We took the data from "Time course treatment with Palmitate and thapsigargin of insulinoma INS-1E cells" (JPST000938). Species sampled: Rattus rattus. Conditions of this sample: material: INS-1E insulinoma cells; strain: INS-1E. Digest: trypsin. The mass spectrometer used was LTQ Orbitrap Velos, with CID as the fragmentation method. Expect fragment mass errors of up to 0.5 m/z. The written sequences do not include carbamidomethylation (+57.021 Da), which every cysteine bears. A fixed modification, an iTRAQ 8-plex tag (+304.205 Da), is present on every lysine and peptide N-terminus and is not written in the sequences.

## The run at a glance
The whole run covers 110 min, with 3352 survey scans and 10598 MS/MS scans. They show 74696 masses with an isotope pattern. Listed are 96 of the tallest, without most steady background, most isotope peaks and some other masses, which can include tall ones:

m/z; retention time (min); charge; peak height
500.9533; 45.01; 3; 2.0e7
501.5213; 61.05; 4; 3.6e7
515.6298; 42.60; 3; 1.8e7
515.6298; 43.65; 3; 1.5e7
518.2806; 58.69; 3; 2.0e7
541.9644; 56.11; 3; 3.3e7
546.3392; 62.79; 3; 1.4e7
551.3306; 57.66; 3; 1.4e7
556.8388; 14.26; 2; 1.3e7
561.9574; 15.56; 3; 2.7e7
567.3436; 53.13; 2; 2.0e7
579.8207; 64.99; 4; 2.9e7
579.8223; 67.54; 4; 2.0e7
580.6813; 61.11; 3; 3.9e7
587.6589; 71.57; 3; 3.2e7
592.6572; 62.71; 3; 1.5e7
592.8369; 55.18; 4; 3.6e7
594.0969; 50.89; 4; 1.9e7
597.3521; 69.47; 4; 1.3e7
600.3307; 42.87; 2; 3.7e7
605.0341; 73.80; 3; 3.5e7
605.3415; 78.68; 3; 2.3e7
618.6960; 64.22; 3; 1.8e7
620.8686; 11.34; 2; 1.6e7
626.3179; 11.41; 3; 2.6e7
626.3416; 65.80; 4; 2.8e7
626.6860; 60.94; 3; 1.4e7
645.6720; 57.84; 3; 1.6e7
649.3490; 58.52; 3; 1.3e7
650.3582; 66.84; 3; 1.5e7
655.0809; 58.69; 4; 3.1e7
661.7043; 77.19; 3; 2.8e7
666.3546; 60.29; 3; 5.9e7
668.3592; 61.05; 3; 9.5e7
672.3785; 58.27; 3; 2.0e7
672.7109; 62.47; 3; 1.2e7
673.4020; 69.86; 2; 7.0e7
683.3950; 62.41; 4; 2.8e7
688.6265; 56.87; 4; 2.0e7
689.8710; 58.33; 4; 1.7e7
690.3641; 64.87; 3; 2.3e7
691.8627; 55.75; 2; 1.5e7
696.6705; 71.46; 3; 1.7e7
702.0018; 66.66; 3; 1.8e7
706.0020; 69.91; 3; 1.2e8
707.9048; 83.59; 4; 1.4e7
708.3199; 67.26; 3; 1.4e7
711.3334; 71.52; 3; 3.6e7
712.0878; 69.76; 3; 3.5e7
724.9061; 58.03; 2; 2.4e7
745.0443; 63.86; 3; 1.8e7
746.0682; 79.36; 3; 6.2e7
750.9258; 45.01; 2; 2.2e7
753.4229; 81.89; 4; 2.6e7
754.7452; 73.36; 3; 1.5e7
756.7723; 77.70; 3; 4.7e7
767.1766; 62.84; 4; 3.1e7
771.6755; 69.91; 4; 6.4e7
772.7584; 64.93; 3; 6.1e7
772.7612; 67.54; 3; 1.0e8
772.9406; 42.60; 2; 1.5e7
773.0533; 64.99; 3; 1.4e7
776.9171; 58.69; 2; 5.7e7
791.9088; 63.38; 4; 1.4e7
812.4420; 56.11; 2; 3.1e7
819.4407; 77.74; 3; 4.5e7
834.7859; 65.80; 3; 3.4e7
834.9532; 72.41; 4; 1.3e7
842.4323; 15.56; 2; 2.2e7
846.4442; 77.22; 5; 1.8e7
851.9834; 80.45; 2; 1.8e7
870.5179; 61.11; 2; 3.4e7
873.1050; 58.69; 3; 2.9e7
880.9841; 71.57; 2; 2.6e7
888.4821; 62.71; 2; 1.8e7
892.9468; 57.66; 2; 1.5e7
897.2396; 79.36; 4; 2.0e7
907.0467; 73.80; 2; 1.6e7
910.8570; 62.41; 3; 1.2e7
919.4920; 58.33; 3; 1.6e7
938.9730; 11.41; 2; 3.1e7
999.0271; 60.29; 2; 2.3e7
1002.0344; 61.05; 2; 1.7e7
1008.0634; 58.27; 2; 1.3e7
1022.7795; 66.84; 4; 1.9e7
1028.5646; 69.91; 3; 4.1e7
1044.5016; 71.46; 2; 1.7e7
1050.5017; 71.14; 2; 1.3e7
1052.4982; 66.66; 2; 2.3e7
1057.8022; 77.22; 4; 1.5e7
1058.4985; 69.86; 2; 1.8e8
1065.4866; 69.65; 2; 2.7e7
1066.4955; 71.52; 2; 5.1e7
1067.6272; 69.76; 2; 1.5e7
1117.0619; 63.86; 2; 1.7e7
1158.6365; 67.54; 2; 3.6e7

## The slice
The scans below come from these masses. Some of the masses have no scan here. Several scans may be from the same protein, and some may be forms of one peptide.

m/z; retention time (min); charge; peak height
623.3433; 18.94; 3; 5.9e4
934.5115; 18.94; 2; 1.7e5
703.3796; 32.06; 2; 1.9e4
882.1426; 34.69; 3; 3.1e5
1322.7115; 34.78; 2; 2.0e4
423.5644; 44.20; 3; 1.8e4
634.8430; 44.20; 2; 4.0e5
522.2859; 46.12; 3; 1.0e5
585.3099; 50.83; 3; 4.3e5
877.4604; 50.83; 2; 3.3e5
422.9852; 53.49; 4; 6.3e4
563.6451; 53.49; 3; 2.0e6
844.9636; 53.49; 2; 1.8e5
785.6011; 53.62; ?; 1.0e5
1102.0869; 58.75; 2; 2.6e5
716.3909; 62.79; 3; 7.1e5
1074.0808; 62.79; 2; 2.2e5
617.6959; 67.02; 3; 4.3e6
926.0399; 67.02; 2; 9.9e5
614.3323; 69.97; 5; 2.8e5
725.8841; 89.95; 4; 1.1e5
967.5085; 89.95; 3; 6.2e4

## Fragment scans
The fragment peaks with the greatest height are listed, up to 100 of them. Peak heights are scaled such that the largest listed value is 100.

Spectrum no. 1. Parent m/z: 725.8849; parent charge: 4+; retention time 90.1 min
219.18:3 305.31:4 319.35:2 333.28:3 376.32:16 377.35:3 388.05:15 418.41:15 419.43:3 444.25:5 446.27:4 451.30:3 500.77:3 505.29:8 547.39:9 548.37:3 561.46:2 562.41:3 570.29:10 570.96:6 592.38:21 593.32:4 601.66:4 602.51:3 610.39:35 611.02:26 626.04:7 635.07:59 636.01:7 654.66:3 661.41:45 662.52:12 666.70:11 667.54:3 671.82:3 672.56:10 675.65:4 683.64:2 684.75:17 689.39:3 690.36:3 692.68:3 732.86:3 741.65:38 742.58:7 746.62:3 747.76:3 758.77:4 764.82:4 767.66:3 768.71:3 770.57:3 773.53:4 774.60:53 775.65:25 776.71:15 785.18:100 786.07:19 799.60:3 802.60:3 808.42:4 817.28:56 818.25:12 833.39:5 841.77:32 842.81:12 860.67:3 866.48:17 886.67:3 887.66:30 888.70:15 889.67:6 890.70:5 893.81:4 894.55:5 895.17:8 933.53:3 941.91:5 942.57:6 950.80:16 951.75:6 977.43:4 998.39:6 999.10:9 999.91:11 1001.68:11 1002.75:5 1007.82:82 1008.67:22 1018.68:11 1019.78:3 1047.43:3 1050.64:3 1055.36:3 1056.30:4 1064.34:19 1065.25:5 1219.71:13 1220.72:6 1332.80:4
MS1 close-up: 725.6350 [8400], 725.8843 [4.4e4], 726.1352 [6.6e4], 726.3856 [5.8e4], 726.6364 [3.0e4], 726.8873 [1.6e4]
Ions assigned: y3 at 319.35, y4 at 376.32, y5 at 505.29, y6 at 592.38, y9^2 at 635.07, y10^2 at 684.75, y11^2 at 741.65, y12^2 at 785.18, y13^2 at 841.77, y14^2 at 950.80, y15^2 at 1007.82, y16^2 at 1064.34, b1 at 418.41, b2 at 547.39, b3 at 661.41, b4 at 774.60, b4^2 at 388.05, b5 at 887.66, b6 at 1001.68, b7 at 1219.71, b7^2 at 610.39, b8 at 1332.80, b10^2 at 767.66, b11^2 at 817.28, y7-H2O at 689.39, y7-NH3 at 690.36, y4 isotope at 377.35, b1 isotope at 419.43, b2 isotope at 548.37, y6 isotope at 593.32, b3 isotope at 662.52, b4 isotope at 775.65, b5 isotope at 888.70, b6 isotope at 1002.75, b7 isotope at 1220.72
Assignment: IENLLNW[Dioxidation]LSNVEKDSEGSGR
Match confidence: good, 90%

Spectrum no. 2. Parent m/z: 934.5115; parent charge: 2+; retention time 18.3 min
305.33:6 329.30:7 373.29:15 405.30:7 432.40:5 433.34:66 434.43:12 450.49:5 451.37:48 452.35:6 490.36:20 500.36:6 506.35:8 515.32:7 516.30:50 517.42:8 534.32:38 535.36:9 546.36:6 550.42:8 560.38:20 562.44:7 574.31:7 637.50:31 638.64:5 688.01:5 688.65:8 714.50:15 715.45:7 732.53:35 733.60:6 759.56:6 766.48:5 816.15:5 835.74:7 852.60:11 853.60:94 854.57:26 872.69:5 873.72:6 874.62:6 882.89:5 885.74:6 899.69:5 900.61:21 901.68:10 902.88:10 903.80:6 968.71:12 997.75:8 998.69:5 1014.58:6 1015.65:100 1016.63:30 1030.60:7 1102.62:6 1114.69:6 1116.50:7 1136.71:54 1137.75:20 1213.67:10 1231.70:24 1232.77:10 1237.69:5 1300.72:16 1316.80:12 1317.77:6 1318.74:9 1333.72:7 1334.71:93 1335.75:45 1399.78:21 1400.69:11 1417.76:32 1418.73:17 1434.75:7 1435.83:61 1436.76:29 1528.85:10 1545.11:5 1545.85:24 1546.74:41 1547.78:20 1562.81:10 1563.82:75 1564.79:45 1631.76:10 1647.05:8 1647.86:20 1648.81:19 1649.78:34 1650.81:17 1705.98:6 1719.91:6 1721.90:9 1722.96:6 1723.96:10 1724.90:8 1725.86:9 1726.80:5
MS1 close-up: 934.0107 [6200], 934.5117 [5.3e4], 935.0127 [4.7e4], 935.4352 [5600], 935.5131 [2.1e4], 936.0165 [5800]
Ions assigned: y1 at 451.37, y2 at 550.42, y3 at 637.50, y4 at 766.48, y5 at 853.60, y6 at 968.71, y8 at 1136.71, y9 at 1237.69, y10 at 1334.71, y11 at 1435.83, b1 at 433.34, b2 at 534.32, b4 at 732.53, b6 at 900.61, b7 at 1015.65, b8 at 1102.62, b9 at 1231.70, b10 at 1318.74, b11 at 1417.76, y10-H2O at 1316.80, b2-H2O at 516.30, b4-H2O at 714.50, b9-H2O at 1213.67, b10-H2O at 1300.72, b11-H2O at 1399.78, a1 at 405.30, a2 at 506.35, b1 isotope at 434.43, y1 isotope at 452.35, b2 isotope at 535.36, y3 isotope at 638.64, b4 isotope at 733.60, y5 isotope at 854.57, b6 isotope at 901.68, b7 isotope at 1016.63, y8 isotope at 1137.75, b9 isotope at 1232.77, y10 isotope at 1335.75, b11-H2O isotope at 1400.69, b11 isotope at 1418.73, y11 isotope at 1436.76
Assignment: QTPTPADSESVK
Match confidence: firm, 99%

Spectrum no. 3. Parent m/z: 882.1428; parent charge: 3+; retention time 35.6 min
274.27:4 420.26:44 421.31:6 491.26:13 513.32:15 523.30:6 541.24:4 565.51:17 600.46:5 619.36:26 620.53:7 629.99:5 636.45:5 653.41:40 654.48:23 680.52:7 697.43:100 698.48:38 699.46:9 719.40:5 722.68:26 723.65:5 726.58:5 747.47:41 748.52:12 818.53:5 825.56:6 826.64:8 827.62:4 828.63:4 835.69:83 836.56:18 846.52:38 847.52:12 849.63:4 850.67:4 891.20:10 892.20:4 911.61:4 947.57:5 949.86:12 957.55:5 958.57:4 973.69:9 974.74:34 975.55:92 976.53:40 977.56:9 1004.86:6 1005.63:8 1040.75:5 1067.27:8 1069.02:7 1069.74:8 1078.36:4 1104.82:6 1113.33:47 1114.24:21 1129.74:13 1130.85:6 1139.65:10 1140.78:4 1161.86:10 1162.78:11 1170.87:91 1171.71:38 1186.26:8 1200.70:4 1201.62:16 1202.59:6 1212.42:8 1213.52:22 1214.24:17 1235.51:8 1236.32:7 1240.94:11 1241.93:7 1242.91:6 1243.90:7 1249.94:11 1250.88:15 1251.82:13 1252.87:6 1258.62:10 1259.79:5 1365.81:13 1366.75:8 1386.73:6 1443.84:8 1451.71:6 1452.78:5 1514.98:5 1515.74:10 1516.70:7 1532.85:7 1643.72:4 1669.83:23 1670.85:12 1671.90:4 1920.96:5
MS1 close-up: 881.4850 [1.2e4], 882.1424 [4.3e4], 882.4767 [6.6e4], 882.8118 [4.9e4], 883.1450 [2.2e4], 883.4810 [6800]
Ions assigned: y2 at 274.27, y5 at 513.32, y6 at 600.46, y7 at 697.43, y8 at 1129.74, y8^2 at 565.51, y11 at 1443.84, y11^2 at 722.68, y13 at 1669.83, y13^2 at 835.69, y15^2 at 949.86, y18^2 at 1113.33, b1 at 420.26, b2 at 491.26, b3 at 619.36, b4 at 747.47, b5 at 846.52, b6 at 975.55, b8 at 1201.62, b9 at 1258.62, b11 at 1515.74, b12^2 at 974.74, b17^2 at 1186.26, b18^2 at 1235.51, y13-H2O^2 at 826.64, y14-H2O^2 at 891.20, b6-H2O at 957.55, a5 at 818.53, a6 at 947.57, b1 isotope at 421.31, b3 isotope at 620.53, y7 isotope at 698.48, b4 isotope at 748.52, b5 isotope at 847.52, b6 isotope at 976.53, y8 isotope at 1130.85, b8 isotope at 1202.59, b9 isotope at 1259.79, b11 isotope at 1516.70, y13 isotope at 1670.85
Assignment: DAQQVEPEGQEKPSPAAVR
Match confidence: firm, 99%

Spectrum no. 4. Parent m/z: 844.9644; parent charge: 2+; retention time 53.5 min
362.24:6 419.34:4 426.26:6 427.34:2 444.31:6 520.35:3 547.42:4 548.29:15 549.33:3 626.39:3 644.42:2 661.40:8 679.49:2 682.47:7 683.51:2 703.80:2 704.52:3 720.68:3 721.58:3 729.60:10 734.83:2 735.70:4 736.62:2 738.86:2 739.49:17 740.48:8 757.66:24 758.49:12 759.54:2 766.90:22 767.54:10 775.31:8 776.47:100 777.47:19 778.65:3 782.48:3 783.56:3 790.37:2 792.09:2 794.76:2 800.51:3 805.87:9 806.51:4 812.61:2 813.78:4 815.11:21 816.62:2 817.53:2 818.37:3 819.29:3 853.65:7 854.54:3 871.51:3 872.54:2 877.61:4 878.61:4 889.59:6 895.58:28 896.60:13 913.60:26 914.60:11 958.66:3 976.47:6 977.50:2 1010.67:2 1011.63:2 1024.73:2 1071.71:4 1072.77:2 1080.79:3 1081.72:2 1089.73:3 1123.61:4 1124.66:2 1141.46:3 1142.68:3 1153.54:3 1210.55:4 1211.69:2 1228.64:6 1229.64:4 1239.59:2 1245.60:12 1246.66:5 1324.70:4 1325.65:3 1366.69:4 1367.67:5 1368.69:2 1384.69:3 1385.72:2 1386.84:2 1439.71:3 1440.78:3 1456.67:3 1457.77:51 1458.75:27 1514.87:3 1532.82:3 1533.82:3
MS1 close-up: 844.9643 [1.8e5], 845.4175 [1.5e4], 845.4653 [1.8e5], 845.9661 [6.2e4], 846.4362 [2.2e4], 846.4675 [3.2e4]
Ions assigned: y4 at 444.31, y7 at 800.51, y8 at 913.60, b1 at 362.24, b2 at 419.34, b3 at 548.29, b4 at 661.40, b5 at 776.47, b6 at 889.59, b7 at 976.47, b8 at 1089.73, b9 at 1245.60, b11 at 1457.77, b11^2 at 729.60, b12 at 1514.87, y4-H2O at 426.26, y7-H2O at 782.48, y8-H2O at 895.58, y9-H2O at 1010.67, y9-NH3 at 1011.63, y10-H2O at 1123.61, b6-H2O at 871.51, b8-H2O at 1071.71, b9-NH3 at 1228.64, b10-H2O at 1324.70, a3 at 520.35, y4-H2O isotope at 427.34, b3 isotope at 549.33, b5 isotope at 777.47, y8-H2O isotope at 896.60, y8 isotope at 914.60, b7 isotope at 977.50, b8-H2O isotope at 1072.77, b9-NH3 isotope at 1229.64, b9 isotope at 1246.66, b10-H2O isotope at 1325.65, b11 isotope at 1458.75
Assignment: GGELDISLRPDGR
Match confidence: firm, 99%

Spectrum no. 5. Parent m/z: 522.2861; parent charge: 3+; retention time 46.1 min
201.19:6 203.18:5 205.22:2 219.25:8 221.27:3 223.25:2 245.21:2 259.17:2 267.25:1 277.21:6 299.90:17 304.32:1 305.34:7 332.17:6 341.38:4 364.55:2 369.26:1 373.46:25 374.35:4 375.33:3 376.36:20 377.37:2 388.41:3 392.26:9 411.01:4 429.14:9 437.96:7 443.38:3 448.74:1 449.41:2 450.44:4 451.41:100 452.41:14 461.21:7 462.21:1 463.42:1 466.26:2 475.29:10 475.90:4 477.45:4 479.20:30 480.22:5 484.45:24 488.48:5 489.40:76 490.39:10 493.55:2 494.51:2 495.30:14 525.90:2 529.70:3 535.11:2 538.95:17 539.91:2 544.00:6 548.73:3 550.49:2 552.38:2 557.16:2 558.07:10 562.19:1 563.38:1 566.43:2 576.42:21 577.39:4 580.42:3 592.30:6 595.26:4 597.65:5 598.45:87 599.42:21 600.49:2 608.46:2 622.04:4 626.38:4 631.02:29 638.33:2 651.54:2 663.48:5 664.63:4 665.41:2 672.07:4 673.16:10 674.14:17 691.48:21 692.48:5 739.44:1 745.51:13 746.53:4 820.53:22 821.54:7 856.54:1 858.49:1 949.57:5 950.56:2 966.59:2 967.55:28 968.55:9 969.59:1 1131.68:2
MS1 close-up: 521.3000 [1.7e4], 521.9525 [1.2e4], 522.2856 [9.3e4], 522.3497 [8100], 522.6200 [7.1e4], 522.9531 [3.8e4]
Ions assigned: y1 at 451.41, y2 at 598.45, y2^2 at 299.90, y3 at 745.51, y3^2 at 373.46, y4^2 at 437.96, y5^2 at 495.30, y6^2 at 538.95, b1 at 376.36, b2 at 489.40, b3 at 576.42, b4 at 691.48, b5 at 820.53, b6 at 967.55, b6^2 at 484.45, b7^2 at 558.07, y2-H2O at 580.42, b6-H2O at 949.57, b6-H2O^2 at 475.29, b1 isotope at 377.37, y1 isotope at 452.41, b2 isotope at 490.39, b3 isotope at 577.39, y2 isotope at 599.42, b4 isotope at 692.48, y3 isotope at 746.53, b5 isotope at 821.54, b6-H2O isotope at 950.56, b6 isotope at 968.55
Assignment: AISDEM[Oxidation]FK
Match confidence: firm, 99%

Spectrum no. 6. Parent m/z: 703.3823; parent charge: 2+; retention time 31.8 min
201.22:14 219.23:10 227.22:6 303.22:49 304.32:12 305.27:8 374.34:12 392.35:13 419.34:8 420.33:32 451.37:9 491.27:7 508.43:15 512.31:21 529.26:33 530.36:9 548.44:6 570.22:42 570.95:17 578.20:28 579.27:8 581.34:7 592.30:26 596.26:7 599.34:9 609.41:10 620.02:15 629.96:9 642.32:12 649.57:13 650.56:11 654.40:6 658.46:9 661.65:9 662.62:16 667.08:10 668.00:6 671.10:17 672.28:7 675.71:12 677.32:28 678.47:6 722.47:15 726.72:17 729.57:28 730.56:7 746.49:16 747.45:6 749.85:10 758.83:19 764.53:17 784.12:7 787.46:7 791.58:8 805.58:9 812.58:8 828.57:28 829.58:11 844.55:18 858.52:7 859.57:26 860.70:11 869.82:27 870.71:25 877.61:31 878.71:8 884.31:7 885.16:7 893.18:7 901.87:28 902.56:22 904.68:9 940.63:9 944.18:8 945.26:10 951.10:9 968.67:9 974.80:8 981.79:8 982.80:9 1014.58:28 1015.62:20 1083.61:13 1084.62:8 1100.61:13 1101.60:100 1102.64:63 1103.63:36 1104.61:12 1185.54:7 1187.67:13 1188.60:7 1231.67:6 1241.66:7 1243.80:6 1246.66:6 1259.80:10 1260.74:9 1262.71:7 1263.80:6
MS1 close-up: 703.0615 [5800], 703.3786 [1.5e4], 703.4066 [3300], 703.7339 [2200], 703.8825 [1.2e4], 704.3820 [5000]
Ions assigned: y2 at 303.22, y4 at 529.26, y5 at 642.32, y6 at 729.57, y7 at 828.57, y9 at 1014.58, b1 at 392.35, b3 at 578.20, b4 at 677.32, b5 at 764.53, b6 at 877.61, b7 at 974.80, b9 at 1231.67, y4-NH3 at 512.31, b5-H2O at 746.49, b6-H2O at 859.57, a4 at 649.57, y4 isotope at 530.36, b3 isotope at 579.27, b4 isotope at 678.47, y6 isotope at 730.56, b5-H2O isotope at 747.45, y7 isotope at 829.58, b6-H2O isotope at 860.70, b6 isotope at 878.71, y9 isotope at 1015.62
Assignment: SGEVSLPEQR
Match confidence: firm, 99%

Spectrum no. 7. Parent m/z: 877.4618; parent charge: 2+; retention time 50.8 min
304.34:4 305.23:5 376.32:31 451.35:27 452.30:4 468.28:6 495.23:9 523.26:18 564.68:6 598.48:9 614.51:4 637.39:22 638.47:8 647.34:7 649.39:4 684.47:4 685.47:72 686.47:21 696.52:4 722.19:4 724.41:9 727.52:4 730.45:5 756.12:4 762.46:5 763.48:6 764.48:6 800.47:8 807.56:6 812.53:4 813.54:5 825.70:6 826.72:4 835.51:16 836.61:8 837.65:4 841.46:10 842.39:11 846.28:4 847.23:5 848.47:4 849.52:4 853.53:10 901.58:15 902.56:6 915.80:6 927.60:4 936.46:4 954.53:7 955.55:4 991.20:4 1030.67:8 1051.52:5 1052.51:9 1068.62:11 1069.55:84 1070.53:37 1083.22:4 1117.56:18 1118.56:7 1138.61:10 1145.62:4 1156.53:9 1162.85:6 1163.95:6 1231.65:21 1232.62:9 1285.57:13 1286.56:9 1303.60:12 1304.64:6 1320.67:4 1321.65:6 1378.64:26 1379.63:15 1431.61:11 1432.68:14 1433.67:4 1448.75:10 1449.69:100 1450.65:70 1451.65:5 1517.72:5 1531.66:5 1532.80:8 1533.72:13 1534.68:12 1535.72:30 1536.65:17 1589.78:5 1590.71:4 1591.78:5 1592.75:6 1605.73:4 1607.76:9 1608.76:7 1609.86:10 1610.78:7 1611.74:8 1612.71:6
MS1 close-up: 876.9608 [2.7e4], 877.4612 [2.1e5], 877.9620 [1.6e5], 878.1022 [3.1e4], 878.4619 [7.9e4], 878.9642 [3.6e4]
Ions assigned: y1 at 451.35, y2 at 598.48, y3 at 685.47, y4 at 800.47, y5 at 901.58, y6 at 1030.67, y7 at 1117.56, y8 at 1231.65, y9 at 1378.64, b1 at 376.32, b2 at 523.26, b3 at 637.39, b4 at 724.41, b5 at 853.53, b6 at 954.53, b7 at 1069.55, b8 at 1156.53, b9 at 1303.60, b5-H2O at 835.51, b6-H2O at 936.46, b7-H2O at 1051.52, b7-NH3 at 1052.51, b8-H2O at 1138.61, b9-H2O at 1285.57, a2 at 495.23, a4 at 696.52, y1 isotope at 452.30, b3 isotope at 638.47, y3 isotope at 686.47, b5-H2O isotope at 836.61, y5 isotope at 902.56, b6 isotope at 955.55, b7 isotope at 1070.53, y7 isotope at 1118.56, y8 isotope at 1232.62, b9 isotope at 1304.64, y9 isotope at 1379.63
Assignment: AFNSETDSFK
Match confidence: firm, 99%

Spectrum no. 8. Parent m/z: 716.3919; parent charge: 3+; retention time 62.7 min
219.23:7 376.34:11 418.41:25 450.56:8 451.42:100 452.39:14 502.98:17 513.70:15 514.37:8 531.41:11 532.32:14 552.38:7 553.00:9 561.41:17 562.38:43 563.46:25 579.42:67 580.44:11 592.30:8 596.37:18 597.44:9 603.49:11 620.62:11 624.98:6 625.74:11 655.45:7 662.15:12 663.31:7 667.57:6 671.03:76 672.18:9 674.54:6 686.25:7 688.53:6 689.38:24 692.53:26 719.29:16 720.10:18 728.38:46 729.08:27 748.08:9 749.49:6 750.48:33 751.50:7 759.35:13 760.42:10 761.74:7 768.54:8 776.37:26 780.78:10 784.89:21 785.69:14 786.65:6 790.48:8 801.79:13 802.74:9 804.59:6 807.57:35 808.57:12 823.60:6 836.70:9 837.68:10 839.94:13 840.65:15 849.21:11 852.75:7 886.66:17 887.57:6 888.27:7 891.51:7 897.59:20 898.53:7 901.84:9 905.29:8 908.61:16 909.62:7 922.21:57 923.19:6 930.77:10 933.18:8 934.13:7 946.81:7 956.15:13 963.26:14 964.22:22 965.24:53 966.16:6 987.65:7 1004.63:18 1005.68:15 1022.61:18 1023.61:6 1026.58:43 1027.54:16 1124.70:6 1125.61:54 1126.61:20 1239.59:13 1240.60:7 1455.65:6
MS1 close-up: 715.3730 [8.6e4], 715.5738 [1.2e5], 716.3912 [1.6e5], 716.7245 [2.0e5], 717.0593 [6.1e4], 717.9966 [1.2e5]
Ions assigned: y1 at 451.42, y2 at 579.42, y3 at 692.53, y4 at 807.57, y5 at 908.61, y6 at 1022.61, b1 at 418.41, b2 at 532.32, b3 at 603.49, b4 at 750.48, b5 at 897.59, b6 at 1026.58, b6^2 at 513.70, b7 at 1125.61, b8 at 1239.59, b8^2 at 620.62, b9^2 at 671.03, b10 at 1455.65, b10^2 at 728.38, b11^2 at 784.89, b12^2 at 849.21, y2-NH3 at 562.38, y3-H2O at 674.54, y4-NH3 at 790.48, y5-NH3 at 891.51, y6-H2O at 1004.63, y6-H2O^2 at 502.98, y7-H2O^2 at 552.38, b9-H2O^2 at 662.15, b12-H2O^2 at 839.94, y7^2 or y2-H2O at 561.41, y1 isotope at 452.39, y2 isotope at 580.44, b4 isotope at 751.50, b5 isotope at 898.53, y5 isotope at 909.62, y6 isotope at 1023.61, b6 isotope at 1027.54, b7 isotope at 1126.61, b8 isotope at 1240.60
Assignment: LNAM[Oxidation]FEVNTDLQK
Match confidence: firm, 99%

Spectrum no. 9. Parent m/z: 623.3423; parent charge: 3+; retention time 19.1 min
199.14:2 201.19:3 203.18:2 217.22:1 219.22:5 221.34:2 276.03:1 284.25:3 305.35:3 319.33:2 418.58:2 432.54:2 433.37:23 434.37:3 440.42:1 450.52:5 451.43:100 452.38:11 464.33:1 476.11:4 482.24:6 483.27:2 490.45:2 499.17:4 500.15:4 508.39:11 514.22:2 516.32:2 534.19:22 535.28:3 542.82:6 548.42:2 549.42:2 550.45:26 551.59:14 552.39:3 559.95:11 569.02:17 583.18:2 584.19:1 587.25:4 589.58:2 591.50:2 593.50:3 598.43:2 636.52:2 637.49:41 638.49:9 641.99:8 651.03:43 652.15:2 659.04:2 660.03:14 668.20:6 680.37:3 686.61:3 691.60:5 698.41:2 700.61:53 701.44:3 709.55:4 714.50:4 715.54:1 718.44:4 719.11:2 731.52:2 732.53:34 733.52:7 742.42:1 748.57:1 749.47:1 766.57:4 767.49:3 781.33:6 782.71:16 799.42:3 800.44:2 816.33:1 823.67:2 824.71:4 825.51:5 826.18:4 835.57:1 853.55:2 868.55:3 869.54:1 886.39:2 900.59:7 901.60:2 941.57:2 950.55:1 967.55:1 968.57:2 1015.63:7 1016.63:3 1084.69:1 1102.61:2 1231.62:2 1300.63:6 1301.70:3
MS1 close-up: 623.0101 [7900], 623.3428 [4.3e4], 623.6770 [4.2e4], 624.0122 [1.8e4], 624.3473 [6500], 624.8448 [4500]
The same neutral mass as scan 2, in a different charge state. The peaks in common include that scan's b6, b7, b8, y1, y2, y3, y4 and y6.
Ions assigned: y1 at 451.43, y2 at 550.45, y3 at 637.49, y4 at 766.57, y6 at 968.57, y8^2 at 569.02, y11^2 at 718.44, b1 at 433.37, b4 at 732.53, b6 at 900.59, b7 at 1015.63, b7^2 at 508.39, b8 at 1102.61, b10^2 at 660.03, y8-H2O^2 at 559.95, b4-H2O at 714.50, b8-H2O^2 at 542.82, b10-H2O^2 at 651.03, b11-H2O^2 at 700.61, y1 isotope at 452.38, y3 isotope at 638.49, b4-H2O isotope at 715.54, b4 isotope at 733.52, b6 isotope at 901.60, b7 isotope at 1016.63
Assignment: QTPTPADSESVK
Match confidence: firm, 99%

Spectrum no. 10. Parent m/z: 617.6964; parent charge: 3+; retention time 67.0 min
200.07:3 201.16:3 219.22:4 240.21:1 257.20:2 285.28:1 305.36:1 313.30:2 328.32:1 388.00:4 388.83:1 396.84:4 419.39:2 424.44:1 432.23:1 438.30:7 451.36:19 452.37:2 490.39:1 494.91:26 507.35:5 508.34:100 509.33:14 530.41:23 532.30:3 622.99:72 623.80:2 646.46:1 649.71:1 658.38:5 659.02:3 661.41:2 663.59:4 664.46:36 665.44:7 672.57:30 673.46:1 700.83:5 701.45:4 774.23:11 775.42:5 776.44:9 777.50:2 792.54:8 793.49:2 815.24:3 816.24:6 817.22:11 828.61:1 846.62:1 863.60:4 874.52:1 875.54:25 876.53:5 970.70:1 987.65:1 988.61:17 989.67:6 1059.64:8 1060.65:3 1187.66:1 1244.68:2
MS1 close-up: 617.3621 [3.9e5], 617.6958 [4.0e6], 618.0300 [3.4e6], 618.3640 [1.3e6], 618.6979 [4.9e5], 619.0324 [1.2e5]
Ions assigned: y1 at 451.36, y2 at 508.34, y4 at 664.46, y5 at 792.54, y5^2 at 396.84, y6 at 863.60, b2 at 532.30, b4 at 776.44, b5 at 875.54, b5^2 at 438.30, b6 at 988.61, b6^2 at 494.91, b7 at 1059.64, b7^2 at 530.41, b8 at 1187.66, b9 at 1244.68, b9^2 at 622.99, b10^2 at 672.57, b11^2 at 700.83, b10-H2O^2 at 663.59, y1 isotope at 452.37, y2 isotope at 509.33, y4 isotope at 665.44, b4 isotope at 777.50, y5 isotope at 793.49, b5 isotope at 876.53, b6 isotope at 989.67, b7 isotope at 1060.65
Assignment: NIEDVIAQGVGK
Match confidence: firm, 99%

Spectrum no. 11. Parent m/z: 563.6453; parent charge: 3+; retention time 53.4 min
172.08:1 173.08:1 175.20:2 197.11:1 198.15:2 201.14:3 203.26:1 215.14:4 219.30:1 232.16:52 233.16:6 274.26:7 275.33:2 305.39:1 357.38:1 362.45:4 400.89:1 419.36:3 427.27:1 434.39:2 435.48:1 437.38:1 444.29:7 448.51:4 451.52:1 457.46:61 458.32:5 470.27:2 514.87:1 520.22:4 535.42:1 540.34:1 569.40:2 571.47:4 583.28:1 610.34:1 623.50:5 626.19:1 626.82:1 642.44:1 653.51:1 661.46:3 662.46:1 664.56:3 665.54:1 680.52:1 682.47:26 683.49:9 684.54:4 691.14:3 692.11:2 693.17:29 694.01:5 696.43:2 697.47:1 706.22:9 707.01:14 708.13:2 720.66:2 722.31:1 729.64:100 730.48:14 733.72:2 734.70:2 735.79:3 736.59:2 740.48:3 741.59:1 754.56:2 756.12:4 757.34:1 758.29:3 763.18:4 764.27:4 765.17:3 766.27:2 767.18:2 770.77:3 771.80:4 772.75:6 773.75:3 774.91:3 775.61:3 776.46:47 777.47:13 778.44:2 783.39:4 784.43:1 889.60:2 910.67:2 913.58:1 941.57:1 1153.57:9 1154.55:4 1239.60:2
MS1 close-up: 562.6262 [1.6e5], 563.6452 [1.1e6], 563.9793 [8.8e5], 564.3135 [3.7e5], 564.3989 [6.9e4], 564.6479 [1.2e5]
The same neutral mass as scan 4, at another charge and at about the same time. The peaks in common include that scan's b1, b2, b4, b5, b11^2 and y4.
Ions assigned: y2 at 232.16, y4 at 444.29, y8^2 at 457.46, y10^2 at 571.47, y12^2 at 664.56, b1 at 362.45, b2 at 419.36, b4 at 661.46, b5 at 776.46, b9^2 at 623.50, b11^2 at 729.64, y2-NH3 at 215.14, y6-NH3 at 696.43, b4 isotope at 662.46, y6-NH3 isotope at 697.47, b5 isotope at 777.47
Assignment: GGELDISLRPDGR
Match confidence: firm, 99%

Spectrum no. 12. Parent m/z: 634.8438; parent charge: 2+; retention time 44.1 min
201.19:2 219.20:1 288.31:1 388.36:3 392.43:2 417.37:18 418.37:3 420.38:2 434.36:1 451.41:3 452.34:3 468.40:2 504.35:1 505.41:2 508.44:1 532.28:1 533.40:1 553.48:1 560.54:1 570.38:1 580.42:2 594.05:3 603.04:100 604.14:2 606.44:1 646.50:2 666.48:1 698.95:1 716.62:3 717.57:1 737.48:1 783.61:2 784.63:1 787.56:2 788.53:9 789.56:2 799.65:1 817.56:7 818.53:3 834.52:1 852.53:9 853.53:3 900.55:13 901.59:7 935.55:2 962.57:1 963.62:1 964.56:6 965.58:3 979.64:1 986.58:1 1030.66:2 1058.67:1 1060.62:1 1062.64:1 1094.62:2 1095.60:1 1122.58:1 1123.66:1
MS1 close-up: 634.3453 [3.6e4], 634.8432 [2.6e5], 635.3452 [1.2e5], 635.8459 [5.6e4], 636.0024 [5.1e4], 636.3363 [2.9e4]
Ions assigned: y3 at 417.37, y6 at 716.62, y7 at 817.56, b1 at 452.34, b5 at 852.53, b6 at 965.58, y3 isotope at 418.37, y6 isotope at 717.57, y7 isotope at 818.53, b5 isotope at 853.53
Assignment: M[Oxidation]TLADIER
Match confidence: firm, 99%

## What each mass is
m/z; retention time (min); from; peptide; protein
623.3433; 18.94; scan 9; QTPTPADSESVK; Dst
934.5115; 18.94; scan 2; QTPTPADSESVK; Dst
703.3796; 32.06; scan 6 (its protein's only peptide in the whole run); SGEVSLPEQR; Igsf5 (rests on one peptide)
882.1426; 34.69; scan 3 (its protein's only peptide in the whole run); DAQQVEPEGQEKPSPAAVR; Prrc2c (rests on one peptide)
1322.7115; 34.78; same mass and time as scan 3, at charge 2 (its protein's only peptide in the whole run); DAQQVEPEGQEKPSPAAVR; Prrc2c (rests on one peptide)
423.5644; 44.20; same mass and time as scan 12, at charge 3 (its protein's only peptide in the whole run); M[Oxidation]TLADIER; Slc25a13 (rests on one peptide)
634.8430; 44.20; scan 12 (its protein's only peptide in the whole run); M[Oxidation]TLADIER; Slc25a13 (rests on one peptide)
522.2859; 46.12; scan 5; AISDEM[Oxidation]FK; Dst
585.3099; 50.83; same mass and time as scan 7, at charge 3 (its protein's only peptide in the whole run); AFNSETDSFK; Synrg (rests on one peptide)
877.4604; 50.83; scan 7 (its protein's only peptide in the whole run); AFNSETDSFK; Synrg (rests on one peptide)
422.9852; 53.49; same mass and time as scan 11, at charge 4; GGELDISLRPDGR; Pbld
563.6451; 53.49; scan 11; GGELDISLRPDGR; Pbld
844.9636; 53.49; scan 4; GGELDISLRPDGR; Pbld
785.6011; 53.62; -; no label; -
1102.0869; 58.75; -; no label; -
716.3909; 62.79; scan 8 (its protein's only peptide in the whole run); LNAM[Oxidation]FEVNTDLQK; Tmem131 (rests on one peptide)
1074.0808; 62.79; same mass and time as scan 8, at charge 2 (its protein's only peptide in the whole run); LNAM[Oxidation]FEVNTDLQK; Tmem131 (rests on one peptide)
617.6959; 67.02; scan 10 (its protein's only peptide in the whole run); NIEDVIAQGVGK; Rplp2 (rests on one peptide)
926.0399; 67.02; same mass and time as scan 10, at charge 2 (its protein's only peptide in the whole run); NIEDVIAQGVGK; Rplp2 (rests on one peptide)
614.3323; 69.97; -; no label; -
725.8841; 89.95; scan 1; IENLLNW[Dioxidation]LSNVEKDSEGSGR; Dst
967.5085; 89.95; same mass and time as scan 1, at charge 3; IENLLNW[Dioxidation]LSNVEKDSEGSGR; Dst

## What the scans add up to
- Scans 1, 2, 5 and 9: 3 peptides of Dystonin (Dst, A0A8I5ZQD4, Rattus norvegicus). These scans cover residues 1418-1425, 3867-3886 and 4634-4645 of its 7701 residues.